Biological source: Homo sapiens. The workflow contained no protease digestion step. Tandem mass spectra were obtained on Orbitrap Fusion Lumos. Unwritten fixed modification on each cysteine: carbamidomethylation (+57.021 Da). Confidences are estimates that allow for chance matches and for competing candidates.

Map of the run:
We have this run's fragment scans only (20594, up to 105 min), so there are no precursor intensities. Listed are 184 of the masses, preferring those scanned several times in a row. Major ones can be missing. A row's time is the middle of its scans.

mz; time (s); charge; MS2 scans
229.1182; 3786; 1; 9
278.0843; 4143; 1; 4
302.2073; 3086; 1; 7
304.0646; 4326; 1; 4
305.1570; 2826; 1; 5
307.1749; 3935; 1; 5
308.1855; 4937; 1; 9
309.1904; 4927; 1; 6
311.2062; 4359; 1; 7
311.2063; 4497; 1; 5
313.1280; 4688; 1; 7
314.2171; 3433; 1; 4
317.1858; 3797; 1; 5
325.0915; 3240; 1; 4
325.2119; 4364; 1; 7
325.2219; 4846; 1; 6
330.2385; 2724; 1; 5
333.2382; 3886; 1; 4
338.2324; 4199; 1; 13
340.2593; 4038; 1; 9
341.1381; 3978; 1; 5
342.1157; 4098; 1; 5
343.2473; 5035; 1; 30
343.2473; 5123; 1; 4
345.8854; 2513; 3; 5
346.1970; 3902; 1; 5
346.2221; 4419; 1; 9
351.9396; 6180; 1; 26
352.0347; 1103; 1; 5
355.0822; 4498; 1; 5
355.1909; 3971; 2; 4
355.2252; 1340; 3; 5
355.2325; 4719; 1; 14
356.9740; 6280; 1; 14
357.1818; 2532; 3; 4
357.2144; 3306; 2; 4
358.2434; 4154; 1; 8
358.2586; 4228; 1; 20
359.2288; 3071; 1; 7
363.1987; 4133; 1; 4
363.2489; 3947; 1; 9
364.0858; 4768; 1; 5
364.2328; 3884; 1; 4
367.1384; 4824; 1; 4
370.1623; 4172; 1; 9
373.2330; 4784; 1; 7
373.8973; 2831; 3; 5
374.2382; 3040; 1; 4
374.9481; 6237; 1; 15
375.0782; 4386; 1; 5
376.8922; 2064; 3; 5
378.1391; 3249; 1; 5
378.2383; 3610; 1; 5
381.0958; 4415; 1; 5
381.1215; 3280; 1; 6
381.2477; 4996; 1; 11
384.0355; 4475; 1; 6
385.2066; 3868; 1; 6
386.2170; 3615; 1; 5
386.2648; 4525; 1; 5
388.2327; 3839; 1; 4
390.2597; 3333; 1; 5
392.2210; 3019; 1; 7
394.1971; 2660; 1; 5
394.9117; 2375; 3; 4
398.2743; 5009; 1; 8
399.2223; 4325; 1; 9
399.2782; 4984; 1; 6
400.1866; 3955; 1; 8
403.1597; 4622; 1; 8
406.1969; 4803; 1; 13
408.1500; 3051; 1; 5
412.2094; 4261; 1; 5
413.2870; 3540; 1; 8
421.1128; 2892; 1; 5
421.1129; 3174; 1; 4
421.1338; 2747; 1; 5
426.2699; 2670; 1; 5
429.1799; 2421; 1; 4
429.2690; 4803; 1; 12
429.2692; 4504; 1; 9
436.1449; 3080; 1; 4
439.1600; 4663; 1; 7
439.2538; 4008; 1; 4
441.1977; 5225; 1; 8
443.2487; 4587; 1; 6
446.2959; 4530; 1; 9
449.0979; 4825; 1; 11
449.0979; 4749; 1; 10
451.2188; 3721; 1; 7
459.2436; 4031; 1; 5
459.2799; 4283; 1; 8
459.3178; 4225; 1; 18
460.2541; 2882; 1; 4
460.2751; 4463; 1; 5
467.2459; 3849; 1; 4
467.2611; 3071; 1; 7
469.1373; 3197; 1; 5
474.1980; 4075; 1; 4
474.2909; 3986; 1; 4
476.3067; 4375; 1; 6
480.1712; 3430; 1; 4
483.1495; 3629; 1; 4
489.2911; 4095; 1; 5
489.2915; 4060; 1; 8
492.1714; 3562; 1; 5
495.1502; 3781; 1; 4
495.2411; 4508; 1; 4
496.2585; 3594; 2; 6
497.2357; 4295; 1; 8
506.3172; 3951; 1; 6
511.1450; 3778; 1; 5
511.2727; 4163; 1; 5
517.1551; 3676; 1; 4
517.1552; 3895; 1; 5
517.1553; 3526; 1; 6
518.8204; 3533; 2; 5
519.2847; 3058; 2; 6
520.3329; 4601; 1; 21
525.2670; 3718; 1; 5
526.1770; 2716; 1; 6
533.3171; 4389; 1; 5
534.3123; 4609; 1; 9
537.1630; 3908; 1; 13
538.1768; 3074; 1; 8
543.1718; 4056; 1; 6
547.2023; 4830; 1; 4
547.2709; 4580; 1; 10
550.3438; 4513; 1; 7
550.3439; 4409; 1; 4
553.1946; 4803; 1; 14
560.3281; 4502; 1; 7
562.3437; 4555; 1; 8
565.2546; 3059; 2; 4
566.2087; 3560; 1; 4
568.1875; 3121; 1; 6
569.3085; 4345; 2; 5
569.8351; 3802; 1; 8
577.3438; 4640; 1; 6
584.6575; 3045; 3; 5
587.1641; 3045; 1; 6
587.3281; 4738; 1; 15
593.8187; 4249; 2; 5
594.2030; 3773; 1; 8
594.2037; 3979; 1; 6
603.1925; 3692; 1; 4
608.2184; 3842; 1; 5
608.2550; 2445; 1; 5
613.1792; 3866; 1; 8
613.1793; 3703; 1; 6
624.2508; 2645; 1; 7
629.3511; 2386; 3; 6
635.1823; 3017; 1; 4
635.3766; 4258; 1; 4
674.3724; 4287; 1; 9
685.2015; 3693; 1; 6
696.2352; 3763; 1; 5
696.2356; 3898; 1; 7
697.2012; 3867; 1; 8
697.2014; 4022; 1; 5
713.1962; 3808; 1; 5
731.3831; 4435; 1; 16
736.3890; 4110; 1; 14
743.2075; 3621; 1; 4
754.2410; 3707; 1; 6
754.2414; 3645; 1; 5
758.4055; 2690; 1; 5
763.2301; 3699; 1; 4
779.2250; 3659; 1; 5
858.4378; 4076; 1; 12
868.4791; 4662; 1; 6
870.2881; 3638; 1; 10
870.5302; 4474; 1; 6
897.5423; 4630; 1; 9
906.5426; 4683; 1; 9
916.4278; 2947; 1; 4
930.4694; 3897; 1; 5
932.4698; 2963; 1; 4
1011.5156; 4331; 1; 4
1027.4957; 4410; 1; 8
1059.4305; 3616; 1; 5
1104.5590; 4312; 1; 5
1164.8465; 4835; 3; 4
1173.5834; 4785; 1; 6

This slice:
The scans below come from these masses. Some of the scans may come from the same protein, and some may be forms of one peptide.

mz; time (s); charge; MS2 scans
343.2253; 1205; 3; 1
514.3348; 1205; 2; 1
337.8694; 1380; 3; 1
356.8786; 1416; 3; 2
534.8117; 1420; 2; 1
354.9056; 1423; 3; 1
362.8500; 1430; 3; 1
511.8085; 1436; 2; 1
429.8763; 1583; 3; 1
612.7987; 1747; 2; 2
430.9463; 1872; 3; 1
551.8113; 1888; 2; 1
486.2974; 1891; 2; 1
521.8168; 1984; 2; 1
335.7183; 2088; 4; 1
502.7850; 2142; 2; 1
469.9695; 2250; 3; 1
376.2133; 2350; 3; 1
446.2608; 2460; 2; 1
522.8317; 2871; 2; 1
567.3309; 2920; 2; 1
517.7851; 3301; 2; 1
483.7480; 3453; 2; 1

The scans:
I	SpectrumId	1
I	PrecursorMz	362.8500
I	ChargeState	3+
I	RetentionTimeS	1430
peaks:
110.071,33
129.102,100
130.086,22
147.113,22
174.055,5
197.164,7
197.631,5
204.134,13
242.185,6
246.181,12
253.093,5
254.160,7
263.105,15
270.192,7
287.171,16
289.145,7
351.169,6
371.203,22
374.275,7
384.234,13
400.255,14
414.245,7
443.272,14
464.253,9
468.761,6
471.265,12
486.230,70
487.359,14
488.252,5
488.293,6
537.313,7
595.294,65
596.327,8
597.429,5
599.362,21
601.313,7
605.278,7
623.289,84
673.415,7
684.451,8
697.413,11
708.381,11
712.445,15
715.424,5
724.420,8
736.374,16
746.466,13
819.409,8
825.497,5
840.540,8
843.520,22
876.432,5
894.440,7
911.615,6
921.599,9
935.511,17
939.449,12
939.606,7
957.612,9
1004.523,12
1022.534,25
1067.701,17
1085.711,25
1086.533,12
Putative IDs:
  RVDDHLM[Oxidation]GK | 0.99
Matched peaks: 110.071 = immonium H | 129.102 = y1-H2O | 130.086 = y1-NH3 | 147.113 = y1 | 204.134 = y2 | 287.171 = y3-CH4SO | 351.169 = y3 | 371.203 = b3 | 400.255 = y4-CH4SO | 464.253 = y4 | 486.230 = b4 | 537.313 = y5-CH4SO | 595.294 = a5 | 601.313 = y5 | 605.278 = b5-H2O | 623.289 = b5 | 708.381 = a6 | 736.374 = b6 | 819.409 = b7-CH4SO | 876.432 = b8-CH4SO | 1086.533 = p

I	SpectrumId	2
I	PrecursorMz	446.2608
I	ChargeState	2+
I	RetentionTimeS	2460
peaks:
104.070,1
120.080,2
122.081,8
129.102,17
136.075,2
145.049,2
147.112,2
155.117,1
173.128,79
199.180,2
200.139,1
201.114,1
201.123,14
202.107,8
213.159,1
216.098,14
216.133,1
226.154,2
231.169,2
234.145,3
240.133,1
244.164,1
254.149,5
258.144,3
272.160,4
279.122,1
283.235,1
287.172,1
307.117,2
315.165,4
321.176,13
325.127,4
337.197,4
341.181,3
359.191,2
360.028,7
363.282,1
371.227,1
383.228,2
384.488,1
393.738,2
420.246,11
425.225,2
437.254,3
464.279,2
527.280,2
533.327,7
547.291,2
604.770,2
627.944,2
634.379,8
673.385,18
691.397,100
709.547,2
Putative IDs:
  SLGTIVSSK | 0.99
Matched peaks: 129.102 = y1-H2O | 147.112 = y1 | 173.128 = a2 | 201.123 = b2 | 213.159 = int. IV | 216.133 = y2-H2O | 234.145 = y2 | 240.133 = b3-H2O | 254.149 = int. LGT-H2O | 258.144 = b3 | 272.160 = int. LGT | 321.176 = y3 | 337.197 = y7-H2O++ | 341.181 = b4-H2O | 359.191 = b4 | 371.227 = int. GTIV | 393.738 = y8-H2O++ | 420.246 = y4 | 437.254 = p-H2O++ | 533.327 = y5 | 634.379 = y6 | 673.385 = y7-H2O | 691.397 = y7

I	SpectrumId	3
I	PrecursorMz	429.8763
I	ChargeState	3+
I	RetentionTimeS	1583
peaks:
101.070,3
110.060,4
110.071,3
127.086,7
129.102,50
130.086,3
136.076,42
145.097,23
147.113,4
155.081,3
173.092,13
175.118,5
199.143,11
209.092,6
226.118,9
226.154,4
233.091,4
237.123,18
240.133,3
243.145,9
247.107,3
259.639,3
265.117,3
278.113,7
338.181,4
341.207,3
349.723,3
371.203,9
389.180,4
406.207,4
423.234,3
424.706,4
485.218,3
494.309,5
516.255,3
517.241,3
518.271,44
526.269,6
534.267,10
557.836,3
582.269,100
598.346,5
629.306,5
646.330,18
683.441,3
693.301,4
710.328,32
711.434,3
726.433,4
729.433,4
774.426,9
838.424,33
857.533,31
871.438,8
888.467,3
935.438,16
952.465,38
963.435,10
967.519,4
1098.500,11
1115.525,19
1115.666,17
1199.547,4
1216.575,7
Putative IDs:
  ATYNKQPM[Oxidation]YR | 0.99
Matched peaks: 101.070 = immonium Q | 136.076 = immonium Y | 145.097 = a2 | 155.081 = b2-H2O | 173.092 = b2 | 175.118 = y1 | 226.118 = int. QP | 237.123 = int. TY-CO | 243.145 = int. NK | 247.107 = int. TY-H2O | 265.117 = int. TY | 278.113 = int. YN | 338.181 = y2 | 371.203 = int. NKQ | 406.207 = int. YNK | 485.218 = y3 | 518.271 = y4-CH4SO | 534.267 = int. YNKQ | 582.269 = y4 | 646.330 = y5-CH4SO | 693.301 = y5-NH3 | 710.328 = y5 | 774.426 = y6-CH4SO | 838.424 = y6 | 888.467 = y7-CH4SO | 935.438 = y7-NH3 | 952.465 = y7 | 1098.500 = y8-NH3 | 1115.525 = y8 | 1199.547 = y9-NH3 | 1216.575 = y9

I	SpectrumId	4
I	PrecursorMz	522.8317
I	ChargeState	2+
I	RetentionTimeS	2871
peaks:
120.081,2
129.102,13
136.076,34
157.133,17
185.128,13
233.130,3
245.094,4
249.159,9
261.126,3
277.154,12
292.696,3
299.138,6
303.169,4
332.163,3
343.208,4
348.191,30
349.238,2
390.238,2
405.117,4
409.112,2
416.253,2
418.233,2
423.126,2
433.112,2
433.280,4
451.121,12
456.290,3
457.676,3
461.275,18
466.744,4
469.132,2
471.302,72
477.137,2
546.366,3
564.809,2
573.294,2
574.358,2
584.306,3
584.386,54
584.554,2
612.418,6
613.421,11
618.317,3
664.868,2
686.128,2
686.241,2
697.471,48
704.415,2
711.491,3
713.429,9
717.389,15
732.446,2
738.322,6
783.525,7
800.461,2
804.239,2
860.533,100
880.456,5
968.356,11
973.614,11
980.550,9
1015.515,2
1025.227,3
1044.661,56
Putative IDs:
  ALYLLPARK | 0.99
Matched peaks: 129.102 = y1-H2O | 136.076 = immonium Y | 157.133 = a2 | 185.128 = b2 | 249.159 = int. LY-CO | 277.154 = int. LY | 292.696 = y5++ | 348.191 = b3 | 349.238 = y6++ | 390.238 = int. LYL | 433.280 = a4 | 461.275 = b4 | 471.302 = y4 | 546.366 = a5 | 574.358 = b5 | 584.386 = y5 | 697.471 = y6 | 860.533 = y7 | 973.614 = y8

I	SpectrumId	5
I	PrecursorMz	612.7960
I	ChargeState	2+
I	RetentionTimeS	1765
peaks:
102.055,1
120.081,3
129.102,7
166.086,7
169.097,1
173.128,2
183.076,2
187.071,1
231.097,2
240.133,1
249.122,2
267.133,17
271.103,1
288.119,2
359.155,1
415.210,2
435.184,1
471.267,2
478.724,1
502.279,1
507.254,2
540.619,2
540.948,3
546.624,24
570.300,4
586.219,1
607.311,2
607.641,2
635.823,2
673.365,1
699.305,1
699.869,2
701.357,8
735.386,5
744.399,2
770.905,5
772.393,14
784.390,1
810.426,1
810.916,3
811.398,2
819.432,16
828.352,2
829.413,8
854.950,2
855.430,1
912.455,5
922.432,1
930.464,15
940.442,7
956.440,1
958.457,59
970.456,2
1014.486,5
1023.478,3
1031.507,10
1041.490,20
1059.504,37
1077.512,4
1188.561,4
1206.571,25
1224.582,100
Putative IDs:
  ARKDTEAGETF | 0.99
Matched peaks: 102.055 = immonium E | 120.081 = immonium F | 166.086 = y1 | 187.071 = int. GE | 231.097 = int. TE | 249.122 = y2-H2O | 267.133 = y2 | 288.119 = int. GET | 359.155 = int. TEAG | 415.210 = b8++ | 435.184 = y4-H2O | 471.267 = b4 | 673.365 = a6 | 701.357 = b6 | 744.399 = a7 | 772.393 = b7 | 811.398 = b8-H2O | 829.413 = b8 | 930.464 = a9 | 940.442 = b9-H2O | 958.457 = b9 | 1031.507 = a10 | 1041.490 = b10-H2O | 1059.504 = b10 | 1224.582 = p

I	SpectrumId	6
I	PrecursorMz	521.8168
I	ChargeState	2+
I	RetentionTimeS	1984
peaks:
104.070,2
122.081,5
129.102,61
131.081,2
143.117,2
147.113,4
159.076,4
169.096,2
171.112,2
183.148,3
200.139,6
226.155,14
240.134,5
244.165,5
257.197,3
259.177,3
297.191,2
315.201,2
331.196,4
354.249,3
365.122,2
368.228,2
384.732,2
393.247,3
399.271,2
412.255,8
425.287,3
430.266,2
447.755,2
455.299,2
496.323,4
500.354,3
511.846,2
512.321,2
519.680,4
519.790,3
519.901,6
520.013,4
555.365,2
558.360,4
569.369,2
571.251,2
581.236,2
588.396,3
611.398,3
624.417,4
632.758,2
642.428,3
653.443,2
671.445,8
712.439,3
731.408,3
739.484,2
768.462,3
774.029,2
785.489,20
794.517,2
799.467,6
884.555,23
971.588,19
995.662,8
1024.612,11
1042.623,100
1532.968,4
Putative IDs:
  ASVNLKVSPK | 0.99
Matched peaks: 129.102 = y1-H2O | 131.081 = a2 | 147.113 = y1 | 159.076 = b2 | 226.155 = y2-H2O | 240.134 = b3-H2O | 244.165 = y2 | 297.191 = int. KVS-H2O | 315.201 = int. KVS | 331.196 = y3 | 384.732 = y7-NH3++ | 393.247 = y7++ | 412.255 = y4-H2O | 430.266 = y4 | 455.299 = int. VNLK | 558.360 = y5 | 671.445 = y6 | 712.439 = b7 | 768.462 = y7-NH3 | 785.489 = y7 | 799.467 = b8 | 884.555 = y8 | 971.588 = y9 | 1042.623 = p

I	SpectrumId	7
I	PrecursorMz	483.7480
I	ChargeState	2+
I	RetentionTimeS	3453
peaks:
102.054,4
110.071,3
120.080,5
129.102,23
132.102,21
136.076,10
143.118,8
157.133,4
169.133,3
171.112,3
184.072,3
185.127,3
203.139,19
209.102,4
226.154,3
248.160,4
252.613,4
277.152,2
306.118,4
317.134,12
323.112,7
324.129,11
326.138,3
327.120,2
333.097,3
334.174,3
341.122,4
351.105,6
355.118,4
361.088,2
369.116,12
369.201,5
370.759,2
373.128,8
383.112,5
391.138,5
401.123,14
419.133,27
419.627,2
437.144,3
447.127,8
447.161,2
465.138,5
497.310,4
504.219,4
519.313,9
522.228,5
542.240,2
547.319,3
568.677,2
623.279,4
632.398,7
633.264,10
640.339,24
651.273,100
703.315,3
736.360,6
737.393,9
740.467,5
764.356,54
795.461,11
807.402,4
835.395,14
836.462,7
Putative IDs:
  HADPTELAL | 0.99
Matched peaks: 102.054 = immonium E | 110.071 = immonium H | 132.102 = y1 | 185.127 = y2-H2O | 203.139 = y2 | 209.102 = b2 | 252.613 = b5-H2O++ | 306.118 = b3-H2O | 317.134 = b6-H2O++ | 324.129 = b3 | 326.138 = b6++ | 504.219 = b5-H2O | 522.228 = b5 | 623.279 = a6 | 633.264 = b6-H2O | 651.273 = b6 | 736.360 = a7 | 764.356 = b7 | 807.402 = a8 | 835.395 = b8

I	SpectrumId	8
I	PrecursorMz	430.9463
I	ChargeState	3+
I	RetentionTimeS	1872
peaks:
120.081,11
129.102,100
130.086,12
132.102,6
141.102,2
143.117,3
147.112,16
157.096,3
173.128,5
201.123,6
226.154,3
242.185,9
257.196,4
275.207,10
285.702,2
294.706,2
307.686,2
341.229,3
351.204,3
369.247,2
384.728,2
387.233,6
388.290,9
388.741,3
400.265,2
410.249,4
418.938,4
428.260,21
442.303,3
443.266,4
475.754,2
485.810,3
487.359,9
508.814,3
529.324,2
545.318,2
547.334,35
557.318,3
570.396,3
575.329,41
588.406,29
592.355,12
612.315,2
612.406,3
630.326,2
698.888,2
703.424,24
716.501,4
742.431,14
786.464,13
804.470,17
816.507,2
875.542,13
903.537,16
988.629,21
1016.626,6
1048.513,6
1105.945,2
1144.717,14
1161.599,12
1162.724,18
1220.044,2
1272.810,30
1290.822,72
Putative IDs:
  RLASFKTVIKK | 0.99
Matched peaks: 120.081 = immonium F | 129.102 = y1-H2O | 130.086 = y1-NH3 | 147.112 = y1 | 257.196 = y2-H2O | 275.207 = y2 | 285.702 = y5-H2O++ | 294.706 = y5++ | 341.229 = b3 | 388.290 = y3 | 400.265 = a4 | 410.249 = b4-H2O | 428.260 = b4 | 442.303 = int. KTVI | 443.266 = b8-H2O++ | 487.359 = y4 | 508.814 = b9++ | 547.334 = a5 | 557.318 = b5-H2O | 570.396 = y5-H2O | 575.329 = b5 | 588.406 = y5 | 703.424 = b6 | 716.501 = y6 | 786.464 = b7-H2O | 804.470 = b7 | 875.542 = a8 | 903.537 = b8 | 988.629 = a9 | 1016.626 = b9 | 1144.717 = b10 | 1290.822 = p

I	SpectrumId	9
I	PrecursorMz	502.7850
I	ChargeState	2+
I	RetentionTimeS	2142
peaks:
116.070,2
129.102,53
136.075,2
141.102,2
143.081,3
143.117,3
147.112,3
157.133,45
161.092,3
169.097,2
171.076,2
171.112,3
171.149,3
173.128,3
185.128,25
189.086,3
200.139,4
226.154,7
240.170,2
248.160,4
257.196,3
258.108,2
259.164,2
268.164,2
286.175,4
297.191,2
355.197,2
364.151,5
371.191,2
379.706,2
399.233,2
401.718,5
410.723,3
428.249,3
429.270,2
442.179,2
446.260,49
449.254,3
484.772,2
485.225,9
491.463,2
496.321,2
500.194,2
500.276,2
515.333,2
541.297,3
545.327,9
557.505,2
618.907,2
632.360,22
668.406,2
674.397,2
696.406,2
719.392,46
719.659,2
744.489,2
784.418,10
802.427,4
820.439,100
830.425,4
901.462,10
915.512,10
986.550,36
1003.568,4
Putative IDs:
  ALTSSVPTTK | 0.99
Matched peaks: 129.102 = y1-H2O | 147.112 = y1 | 157.133 = a2 | 161.092 = int. TS-CO | 171.076 = int. TS-H2O | 185.128 = b2 | 189.086 = int. TS | 248.160 = y2 | 268.164 = b3-H2O | 286.175 = b3 | 355.197 = b4-H2O | 371.191 = int. SSVP | 401.718 = y8-H2O++ | 410.723 = y8++ | 428.249 = y4-H2O | 446.260 = y4 | 541.297 = b6-H2O | 545.327 = y5 | 632.360 = y6 | 719.392 = y7 | 802.427 = y8-H2O | 820.439 = y8 | 915.512 = y9-H2O

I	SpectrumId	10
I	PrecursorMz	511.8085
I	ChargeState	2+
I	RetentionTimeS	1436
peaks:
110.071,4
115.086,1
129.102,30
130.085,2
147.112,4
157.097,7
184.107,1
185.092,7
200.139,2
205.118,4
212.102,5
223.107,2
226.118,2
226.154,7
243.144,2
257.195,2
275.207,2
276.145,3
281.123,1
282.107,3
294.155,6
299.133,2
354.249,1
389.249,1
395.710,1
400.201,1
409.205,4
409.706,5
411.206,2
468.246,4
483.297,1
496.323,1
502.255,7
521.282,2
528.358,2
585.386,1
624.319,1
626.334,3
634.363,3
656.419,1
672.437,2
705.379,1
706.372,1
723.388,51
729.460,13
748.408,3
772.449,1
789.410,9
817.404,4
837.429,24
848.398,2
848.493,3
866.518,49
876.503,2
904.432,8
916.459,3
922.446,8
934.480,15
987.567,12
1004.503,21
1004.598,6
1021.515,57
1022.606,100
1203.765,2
Putative IDs:
  GVHGGLINKK | 0.99
Matched peaks: 110.071 = immonium H | 129.102 = a2 | 130.085 = y1-NH3 | 147.112 = y1 | 157.097 = b2 | 257.195 = y2-H2O | 275.207 = y2 | 276.145 = b3-H2O | 294.155 = b3 | 389.249 = y3 | 483.297 = y9++ | 521.282 = b6 | 634.363 = b7 | 672.437 = y6 | 729.460 = y7 | 748.408 = b8 | 866.518 = y8 | 876.503 = b9 | 1022.606 = p

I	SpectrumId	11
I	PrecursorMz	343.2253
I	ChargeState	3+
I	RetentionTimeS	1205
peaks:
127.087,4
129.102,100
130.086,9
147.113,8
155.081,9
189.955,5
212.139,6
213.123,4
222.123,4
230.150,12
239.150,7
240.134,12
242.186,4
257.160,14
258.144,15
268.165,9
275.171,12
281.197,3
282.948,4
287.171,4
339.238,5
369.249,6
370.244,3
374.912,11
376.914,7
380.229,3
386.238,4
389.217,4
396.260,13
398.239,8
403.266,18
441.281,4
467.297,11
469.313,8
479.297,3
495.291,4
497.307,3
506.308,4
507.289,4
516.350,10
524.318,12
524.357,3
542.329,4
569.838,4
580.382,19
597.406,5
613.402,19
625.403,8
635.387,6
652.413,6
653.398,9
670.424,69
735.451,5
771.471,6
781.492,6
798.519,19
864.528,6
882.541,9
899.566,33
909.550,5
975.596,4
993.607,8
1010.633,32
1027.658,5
Putative IDs:
  KTKGPLKQK | 0.99
Matched peaks: 127.087 = int. GP-CO | 129.102 = y1-H2O | 130.086 = y1-NH3 | 147.113 = y1 | 155.081 = int. GP | 212.139 = b2-H2O | 213.123 = b2-NH3 | 230.150 = b2 | 242.186 = int. LK | 257.160 = y2-H2O | 258.144 = y2-NH3 | 268.165 = int. GPL | 275.171 = y2 | 287.171 = int. TKG | 339.238 = int. PLK | 370.244 = int. LKQ | 386.238 = y3-NH3 | 396.260 = int. KGPL | 398.239 = b4-NH3 | 403.266 = y3 | 441.281 = b8++ | 467.297 = int. PLKQ | 495.291 = b5-NH3 | 516.350 = y4 | 597.406 = a6 | 613.402 = y5 | 625.403 = b6 | 653.398 = y6-NH3 | 670.424 = y6 | 781.492 = y7-NH3 | 798.519 = y7 | 864.528 = b8-NH3 | 882.541 = y8-NH3 | 899.566 = y8 | 1027.658 = p

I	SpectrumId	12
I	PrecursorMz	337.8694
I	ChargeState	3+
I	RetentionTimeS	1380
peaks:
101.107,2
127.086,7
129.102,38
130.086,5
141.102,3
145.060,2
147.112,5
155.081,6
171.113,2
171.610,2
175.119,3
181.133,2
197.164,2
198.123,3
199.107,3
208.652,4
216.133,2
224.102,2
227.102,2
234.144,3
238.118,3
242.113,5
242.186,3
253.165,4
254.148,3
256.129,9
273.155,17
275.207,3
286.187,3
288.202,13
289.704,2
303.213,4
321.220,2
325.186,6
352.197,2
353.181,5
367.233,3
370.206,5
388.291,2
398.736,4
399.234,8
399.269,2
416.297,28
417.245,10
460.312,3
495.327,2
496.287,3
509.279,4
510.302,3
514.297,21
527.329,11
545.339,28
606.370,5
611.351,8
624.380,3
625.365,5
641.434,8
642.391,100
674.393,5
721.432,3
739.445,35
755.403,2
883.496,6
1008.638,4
Putative IDs:
  KSGPPELRK | 0.99
Matched peaks: 101.107 = a1 | 127.086 = int. GP-CO | 129.102 = y1-H2O | 130.086 = y1-NH3 | 145.060 = int. SG | 147.112 = y1 | 155.081 = int. GP | 198.123 = b2-H2O | 199.107 = b2-NH3 | 208.652 = y3++ | 216.133 = b2 | 224.102 = int. SGP-H2O | 227.102 = int. PE | 242.113 = int. SGP | 256.129 = b3-NH3 | 273.155 = b3 | 286.187 = y2-NH3 | 303.213 = y2 | 352.197 = b4-H2O | 353.181 = b4-NH3 | 370.206 = b4 | 398.736 = y7++ | 399.234 = int. ELR | 399.269 = y3-NH3 | 416.297 = y3 | 496.287 = int. PELR | 527.329 = y4-H2O | 545.339 = y4 | 624.380 = y5-H2O | 625.365 = y5-NH3 | 642.391 = y5 | 721.432 = y6-H2O | 739.445 = y6 | 883.496 = y8

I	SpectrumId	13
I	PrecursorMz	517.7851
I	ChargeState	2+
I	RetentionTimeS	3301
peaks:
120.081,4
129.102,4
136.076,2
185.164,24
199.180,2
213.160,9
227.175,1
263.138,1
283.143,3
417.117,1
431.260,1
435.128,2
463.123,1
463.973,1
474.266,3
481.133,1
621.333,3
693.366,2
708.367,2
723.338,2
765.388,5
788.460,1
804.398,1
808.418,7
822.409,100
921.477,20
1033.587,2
Putative IDs:
  IVGGSFGLRE | 0.99
Matched peaks: 120.081 = immonium F | 185.164 = a2 | 213.160 = b2 | 474.266 = y4 | 621.333 = y5 | 708.367 = y6 | 765.388 = y7 | 804.398 = y8-H2O | 822.409 = y8 | 921.477 = y9

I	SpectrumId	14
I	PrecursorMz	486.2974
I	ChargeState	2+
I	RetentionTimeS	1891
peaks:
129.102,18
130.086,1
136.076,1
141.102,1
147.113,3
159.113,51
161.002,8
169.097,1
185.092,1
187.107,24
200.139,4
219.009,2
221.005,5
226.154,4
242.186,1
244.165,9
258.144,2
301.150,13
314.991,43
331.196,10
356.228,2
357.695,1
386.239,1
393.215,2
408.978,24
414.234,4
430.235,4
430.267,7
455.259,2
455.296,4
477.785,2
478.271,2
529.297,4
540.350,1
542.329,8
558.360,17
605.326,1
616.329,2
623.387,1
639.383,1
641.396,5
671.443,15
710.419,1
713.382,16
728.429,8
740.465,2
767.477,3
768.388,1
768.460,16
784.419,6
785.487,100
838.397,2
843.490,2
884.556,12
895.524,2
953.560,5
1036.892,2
Relative to scan 6, this peptide measures about 71.04 Da lighter. Recurring here: that scan's y1, y2, y3, y4, y5, y6, y7 and y8. Moved by the same mass: scan 6's b7 to 641.396 (b6 here), b8 to 728.429 (b7 here).
Putative IDs:
  SVNLKVSPK | 0.99
Matched peaks: 129.102 = y1-H2O | 130.086 = y1-NH3 | 147.113 = y1 | 159.113 = a2 | 169.097 = b2-H2O | 185.092 = int. SP | 187.107 = b2 | 226.154 = y2-H2O | 242.186 = int. LK | 244.165 = y2 | 301.150 = b3 | 331.196 = y3 | 356.228 = int. NLK | 386.239 = a4 | 414.234 = b4 | 430.267 = y4 | 455.296 = int. VNLK | 477.785 = p-NH3++ | 540.350 = y5-H2O | 542.329 = b5 | 558.360 = y5 | 623.387 = b6-H2O | 641.396 = b6 | 671.443 = y6 | 710.419 = b7-H2O | 728.429 = b7 | 767.477 = y7-H2O | 768.460 = y7-NH3 | 785.487 = y7 | 884.556 = y8

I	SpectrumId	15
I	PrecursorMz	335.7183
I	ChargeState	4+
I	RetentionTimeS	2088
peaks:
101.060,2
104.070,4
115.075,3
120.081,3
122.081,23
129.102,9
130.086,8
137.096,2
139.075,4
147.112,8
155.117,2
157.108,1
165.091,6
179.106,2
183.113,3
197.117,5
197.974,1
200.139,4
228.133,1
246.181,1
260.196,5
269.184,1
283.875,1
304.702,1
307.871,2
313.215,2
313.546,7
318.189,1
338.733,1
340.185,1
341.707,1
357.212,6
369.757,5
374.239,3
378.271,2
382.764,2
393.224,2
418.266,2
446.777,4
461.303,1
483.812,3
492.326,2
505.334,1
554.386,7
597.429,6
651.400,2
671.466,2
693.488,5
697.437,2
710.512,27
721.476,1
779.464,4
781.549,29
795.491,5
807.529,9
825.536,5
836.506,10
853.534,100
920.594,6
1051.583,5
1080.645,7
Putative IDs:
  RIKRALDLNLK | 0.99
Matched peaks: 129.102 = y1-H2O | 130.086 = y1-NH3 | 147.112 = y1 | 200.139 = int. LN-CO | 228.133 = int. LN | 260.196 = y2 | 269.184 = b4-NH3++ | 304.702 = b5-NH3++ | 313.215 = b5++ | 357.212 = y3-NH3 | 369.757 = b6++ | 374.239 = y3 | 418.266 = b7-H2O++ | 483.812 = b8++ | 554.386 = b4 | 721.476 = b6-NH3 | 825.536 = a7 | 836.506 = b7-NH3 | 853.534 = b7

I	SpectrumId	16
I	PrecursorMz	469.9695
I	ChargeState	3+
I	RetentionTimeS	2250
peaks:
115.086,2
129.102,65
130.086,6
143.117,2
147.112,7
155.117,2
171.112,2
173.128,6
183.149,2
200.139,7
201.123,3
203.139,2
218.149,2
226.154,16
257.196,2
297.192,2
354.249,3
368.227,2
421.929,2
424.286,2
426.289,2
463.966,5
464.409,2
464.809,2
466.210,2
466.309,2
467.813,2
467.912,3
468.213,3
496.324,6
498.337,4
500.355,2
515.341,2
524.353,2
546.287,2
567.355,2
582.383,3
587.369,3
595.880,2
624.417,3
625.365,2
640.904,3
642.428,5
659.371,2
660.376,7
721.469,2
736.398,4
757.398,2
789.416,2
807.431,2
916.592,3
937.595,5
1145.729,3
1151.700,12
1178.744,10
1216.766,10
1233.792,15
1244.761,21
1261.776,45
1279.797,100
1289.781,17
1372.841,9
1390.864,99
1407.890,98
Putative IDs: no peptide assigned

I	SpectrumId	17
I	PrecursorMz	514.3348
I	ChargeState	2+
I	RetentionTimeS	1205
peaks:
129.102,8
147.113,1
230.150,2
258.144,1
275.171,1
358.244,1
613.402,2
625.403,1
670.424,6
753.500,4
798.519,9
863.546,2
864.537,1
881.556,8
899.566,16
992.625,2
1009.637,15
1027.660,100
Same neutral mass as scan 11, at another charge and at about the same time. Recurring here: scan 11's b2, b6, y1, y2, y5, y6, y7 and y8.
Putative IDs:
  KTKGPLKQK | 0.99
Matched peaks: 129.102 = y1-H2O | 147.113 = y1 | 230.150 = b2 | 258.144 = y2-NH3 | 275.171 = y2 | 358.244 = b3 | 613.402 = y5 | 625.403 = b6 | 670.424 = y6 | 753.500 = b7 | 798.519 = y7 | 863.546 = b8-H2O | 864.537 = b8-NH3 | 881.556 = b8 | 899.566 = y8 | 1027.660 = p

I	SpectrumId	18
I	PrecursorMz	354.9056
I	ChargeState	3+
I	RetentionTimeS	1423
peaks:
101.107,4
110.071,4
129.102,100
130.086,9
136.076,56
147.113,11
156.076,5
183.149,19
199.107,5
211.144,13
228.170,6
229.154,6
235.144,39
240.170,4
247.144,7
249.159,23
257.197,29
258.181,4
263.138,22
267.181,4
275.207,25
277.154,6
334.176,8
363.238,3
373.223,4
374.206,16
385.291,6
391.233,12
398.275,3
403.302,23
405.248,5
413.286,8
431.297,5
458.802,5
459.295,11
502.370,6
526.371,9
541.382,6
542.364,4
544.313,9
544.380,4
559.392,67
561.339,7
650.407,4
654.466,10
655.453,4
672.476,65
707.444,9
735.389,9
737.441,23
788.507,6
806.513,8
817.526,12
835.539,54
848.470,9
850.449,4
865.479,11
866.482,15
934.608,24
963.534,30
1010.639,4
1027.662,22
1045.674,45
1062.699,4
Putative IDs:
  KVYLGVKKK | 0.99
Matched peaks: 101.107 = a1 | 129.102 = y1-H2O | 130.086 = y1-NH3 | 136.076 = immonium Y | 147.113 = y1 | 211.144 = b2-NH3 | 228.170 = b2 | 235.144 = int. VY-CO | 249.159 = int. YL-CO | 257.197 = y2-H2O | 258.181 = y2-NH3 | 263.138 = int. VY | 275.207 = y2 | 277.154 = int. YL | 334.176 = int. YLG | 363.238 = a3 | 373.223 = b3-H2O | 374.206 = b3-NH3 | 385.291 = y3-H2O | 391.233 = b3 | 398.275 = int. LGVK | 403.302 = y3 | 413.286 = int. GVKK | 458.802 = b8++ | 459.295 = y8-NH3++ | 502.370 = y4 | 542.364 = y5-NH3 | 544.313 = b5-NH3 | 559.392 = y5 | 561.339 = b5 | 655.453 = y6-NH3 | 672.476 = y6 | 788.507 = b7 | 835.539 = y7 | 934.608 = y8 | 1062.699 = p

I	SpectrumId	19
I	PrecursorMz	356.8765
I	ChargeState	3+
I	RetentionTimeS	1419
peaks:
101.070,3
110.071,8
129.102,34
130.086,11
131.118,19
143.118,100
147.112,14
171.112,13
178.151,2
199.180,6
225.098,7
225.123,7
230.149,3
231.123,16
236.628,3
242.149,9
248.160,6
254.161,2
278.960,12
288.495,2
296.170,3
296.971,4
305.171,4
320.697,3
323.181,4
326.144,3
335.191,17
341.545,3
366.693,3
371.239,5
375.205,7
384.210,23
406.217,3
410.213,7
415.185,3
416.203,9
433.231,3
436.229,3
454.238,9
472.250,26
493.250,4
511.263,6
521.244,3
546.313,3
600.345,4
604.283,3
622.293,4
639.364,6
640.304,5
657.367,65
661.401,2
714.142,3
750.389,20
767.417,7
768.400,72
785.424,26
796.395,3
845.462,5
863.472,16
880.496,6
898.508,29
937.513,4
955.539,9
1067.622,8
Putative IDs:
  GLLQGKHSTK | 0.99
Matched peaks: 101.070 = immonium Q | 110.071 = immonium H | 129.102 = y1-H2O | 130.086 = y1-NH3 | 143.118 = a2 | 147.112 = y1 | 171.112 = b2 | 225.098 = int. HS | 230.149 = y2-H2O | 236.628 = y4++ | 242.149 = int. LQ | 248.160 = y2 | 323.181 = int. GKH | 326.144 = int. HST | 335.191 = y3 | 384.210 = y7-H2O++ | 410.213 = int. GKHS | 454.238 = y4-H2O | 472.250 = y4 | 600.345 = y5 | 657.367 = y6 | 767.417 = y7-H2O | 768.400 = y7-NH3 | 785.424 = y7 | 880.496 = y8-H2O | 898.508 = y8

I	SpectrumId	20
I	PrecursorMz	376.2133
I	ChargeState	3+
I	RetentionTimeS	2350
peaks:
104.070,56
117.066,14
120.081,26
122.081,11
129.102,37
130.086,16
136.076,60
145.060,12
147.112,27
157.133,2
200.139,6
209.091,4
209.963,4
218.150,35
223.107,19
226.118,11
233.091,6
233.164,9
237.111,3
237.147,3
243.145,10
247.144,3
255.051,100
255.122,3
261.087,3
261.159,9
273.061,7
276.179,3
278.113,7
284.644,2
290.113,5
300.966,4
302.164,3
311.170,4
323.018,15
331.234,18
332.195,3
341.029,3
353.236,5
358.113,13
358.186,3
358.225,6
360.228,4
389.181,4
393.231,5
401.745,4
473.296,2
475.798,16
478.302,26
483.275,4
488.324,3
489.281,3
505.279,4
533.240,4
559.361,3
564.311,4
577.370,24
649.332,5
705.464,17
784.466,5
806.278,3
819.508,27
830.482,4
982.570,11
Putative IDs:
  GSYNKVFLAK | 0.99
Matched peaks: 117.066 = a2 | 120.081 = immonium F | 129.102 = y1-H2O | 130.086 = y1-NH3 | 136.076 = immonium Y | 145.060 = b2 | 147.112 = y1 | 200.139 = y2-H2O | 218.150 = y2 | 233.164 = int. FL-CO | 243.145 = int. NK | 247.144 = int. VF | 261.159 = int. FL | 278.113 = int. YN | 290.113 = b3-H2O | 331.234 = y3 | 332.195 = int. FLA | 353.236 = y6++ | 360.228 = int. VFL | 401.745 = y7-NH3++ | 478.302 = y4 | 483.275 = y8-NH3++ | 488.324 = int. KVFL | 489.281 = int. NKVF | 505.279 = int. YNKV | 533.240 = b5-NH3 | 577.370 = y5 | 649.332 = b6 | 705.464 = y6 | 819.508 = y7 | 982.570 = y8

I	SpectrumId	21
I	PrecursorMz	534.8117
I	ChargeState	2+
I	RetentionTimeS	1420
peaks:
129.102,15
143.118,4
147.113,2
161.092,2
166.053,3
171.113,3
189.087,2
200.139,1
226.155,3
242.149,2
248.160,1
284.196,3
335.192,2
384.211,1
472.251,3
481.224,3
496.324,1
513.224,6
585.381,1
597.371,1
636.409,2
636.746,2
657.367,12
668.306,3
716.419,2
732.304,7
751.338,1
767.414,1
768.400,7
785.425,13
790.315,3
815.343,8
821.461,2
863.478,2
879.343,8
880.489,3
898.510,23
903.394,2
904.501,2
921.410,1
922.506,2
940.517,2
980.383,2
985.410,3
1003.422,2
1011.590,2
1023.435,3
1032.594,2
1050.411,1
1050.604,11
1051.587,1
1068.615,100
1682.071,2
Same neutral mass as scan 19, in a different charge state and at about the same time. Recurring here: that scan's b2, y1, y2, y3, y4, y6, y7 and y8.
Putative IDs:
  GLLQGKHSTK | 0.99
Matched peaks: 129.102 = y1-H2O | 143.118 = a2 | 147.113 = y1 | 171.113 = b2 | 248.160 = y2 | 284.196 = b3 | 335.192 = y3 | 384.211 = y7-H2O++ | 472.251 = y4 | 597.371 = b6 | 657.367 = y6 | 716.419 = b7-H2O | 767.414 = y7-H2O | 768.400 = y7-NH3 | 785.425 = y7 | 821.461 = b8 | 898.510 = y8 | 904.501 = b9-H2O | 922.506 = b9 | 1011.590 = y9 | 1068.615 = p

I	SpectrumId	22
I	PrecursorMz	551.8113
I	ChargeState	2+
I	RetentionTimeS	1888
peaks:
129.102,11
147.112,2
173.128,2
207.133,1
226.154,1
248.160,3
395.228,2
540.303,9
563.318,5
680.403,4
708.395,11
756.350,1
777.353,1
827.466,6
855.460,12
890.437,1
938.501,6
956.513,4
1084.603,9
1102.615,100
Putative IDs:
  RVFHPAFTK | 0.99
Matched peaks: 129.102 = y1-H2O | 147.112 = y1 | 248.160 = y2 | 395.228 = y3 | 540.303 = b4 | 563.318 = y5 | 680.403 = a6 | 708.395 = b6 | 827.466 = a7 | 855.460 = b7 | 938.501 = b8-H2O | 956.513 = b8 | 1102.615 = p

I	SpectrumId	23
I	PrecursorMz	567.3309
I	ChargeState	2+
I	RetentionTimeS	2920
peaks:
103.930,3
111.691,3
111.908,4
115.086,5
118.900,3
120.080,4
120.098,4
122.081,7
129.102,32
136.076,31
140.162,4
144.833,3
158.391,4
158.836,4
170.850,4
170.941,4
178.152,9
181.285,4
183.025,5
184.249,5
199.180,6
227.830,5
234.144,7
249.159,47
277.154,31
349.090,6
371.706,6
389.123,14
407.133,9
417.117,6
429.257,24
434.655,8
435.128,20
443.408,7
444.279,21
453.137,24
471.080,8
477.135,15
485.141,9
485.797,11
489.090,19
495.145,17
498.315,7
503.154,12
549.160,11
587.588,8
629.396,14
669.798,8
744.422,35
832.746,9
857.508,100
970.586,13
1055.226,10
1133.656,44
Putative IDs:
  YLLDGKPLSK | 0.99
Matched peaks: 129.102 = y1-H2O | 136.076 = immonium Y | 234.144 = y2 | 249.159 = a2 | 277.154 = b2 | 429.257 = y8++ | 444.279 = y4 | 485.797 = y9++ | 629.396 = y6 | 744.422 = y7 | 857.508 = y8 | 970.586 = y9 | 1133.656 = p

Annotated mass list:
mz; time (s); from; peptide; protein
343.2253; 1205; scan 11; KTKGPLKQK; PTTG1
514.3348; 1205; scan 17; KTKGPLKQK; PTTG1
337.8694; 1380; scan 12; KSGPPELRK; CHAMP1
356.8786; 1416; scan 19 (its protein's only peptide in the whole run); GLLQGKHSTK; PARP2 (rests on one peptide)
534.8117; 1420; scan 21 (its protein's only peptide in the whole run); GLLQGKHSTK; PARP2 (rests on one peptide)
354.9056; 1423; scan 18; KVYLGVKKK; ARAP1
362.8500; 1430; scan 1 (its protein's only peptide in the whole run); RVDDHLM[Oxidation]GK; LUC7L3 (rests on one peptide)
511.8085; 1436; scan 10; GVHGGLINKK; PFN1
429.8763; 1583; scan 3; ATYNKQPM[Oxidation]YR; DNMT3A
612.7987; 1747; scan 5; ARKDTEAGETF; RFC1
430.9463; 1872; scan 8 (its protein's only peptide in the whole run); RLASFKTVIKK; CCDC15 (rests on one peptide)
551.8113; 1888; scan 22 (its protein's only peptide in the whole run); RVFHPAFTK; GHITM (rests on one peptide)
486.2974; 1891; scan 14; SVNLKVSPK; PSIP1
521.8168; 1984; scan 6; ASVNLKVSPK; PSIP1
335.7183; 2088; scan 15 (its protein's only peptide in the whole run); RIKRALDLNLK; UQCRB (rests on one peptide)
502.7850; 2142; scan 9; ALTSSVPTTK; HLTF
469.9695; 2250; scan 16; unknown; -
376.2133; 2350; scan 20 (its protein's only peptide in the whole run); GSYNKVFLAK; PSMD8 (rests on one peptide)
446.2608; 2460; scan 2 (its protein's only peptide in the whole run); SLGTIVSSK; CPNE2 (rests on one peptide)
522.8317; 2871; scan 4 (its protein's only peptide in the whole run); ALYLLPARK; TM7SF2 (rests on one peptide)
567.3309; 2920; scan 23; YLLDGKPLSK; ANKRD11
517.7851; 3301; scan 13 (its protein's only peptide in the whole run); IVGGSFGLRE; COX16 (rests on one peptide)
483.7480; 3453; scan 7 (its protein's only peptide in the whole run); HADPTELAL; TUBGCP2 (rests on one peptide)

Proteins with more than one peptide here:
- Scans 6 and 14: 2 peptides of PC4 and SFRS1-interacting protein (PSIP1, O75475). These scans cover residues 170-179 of its 530 residues.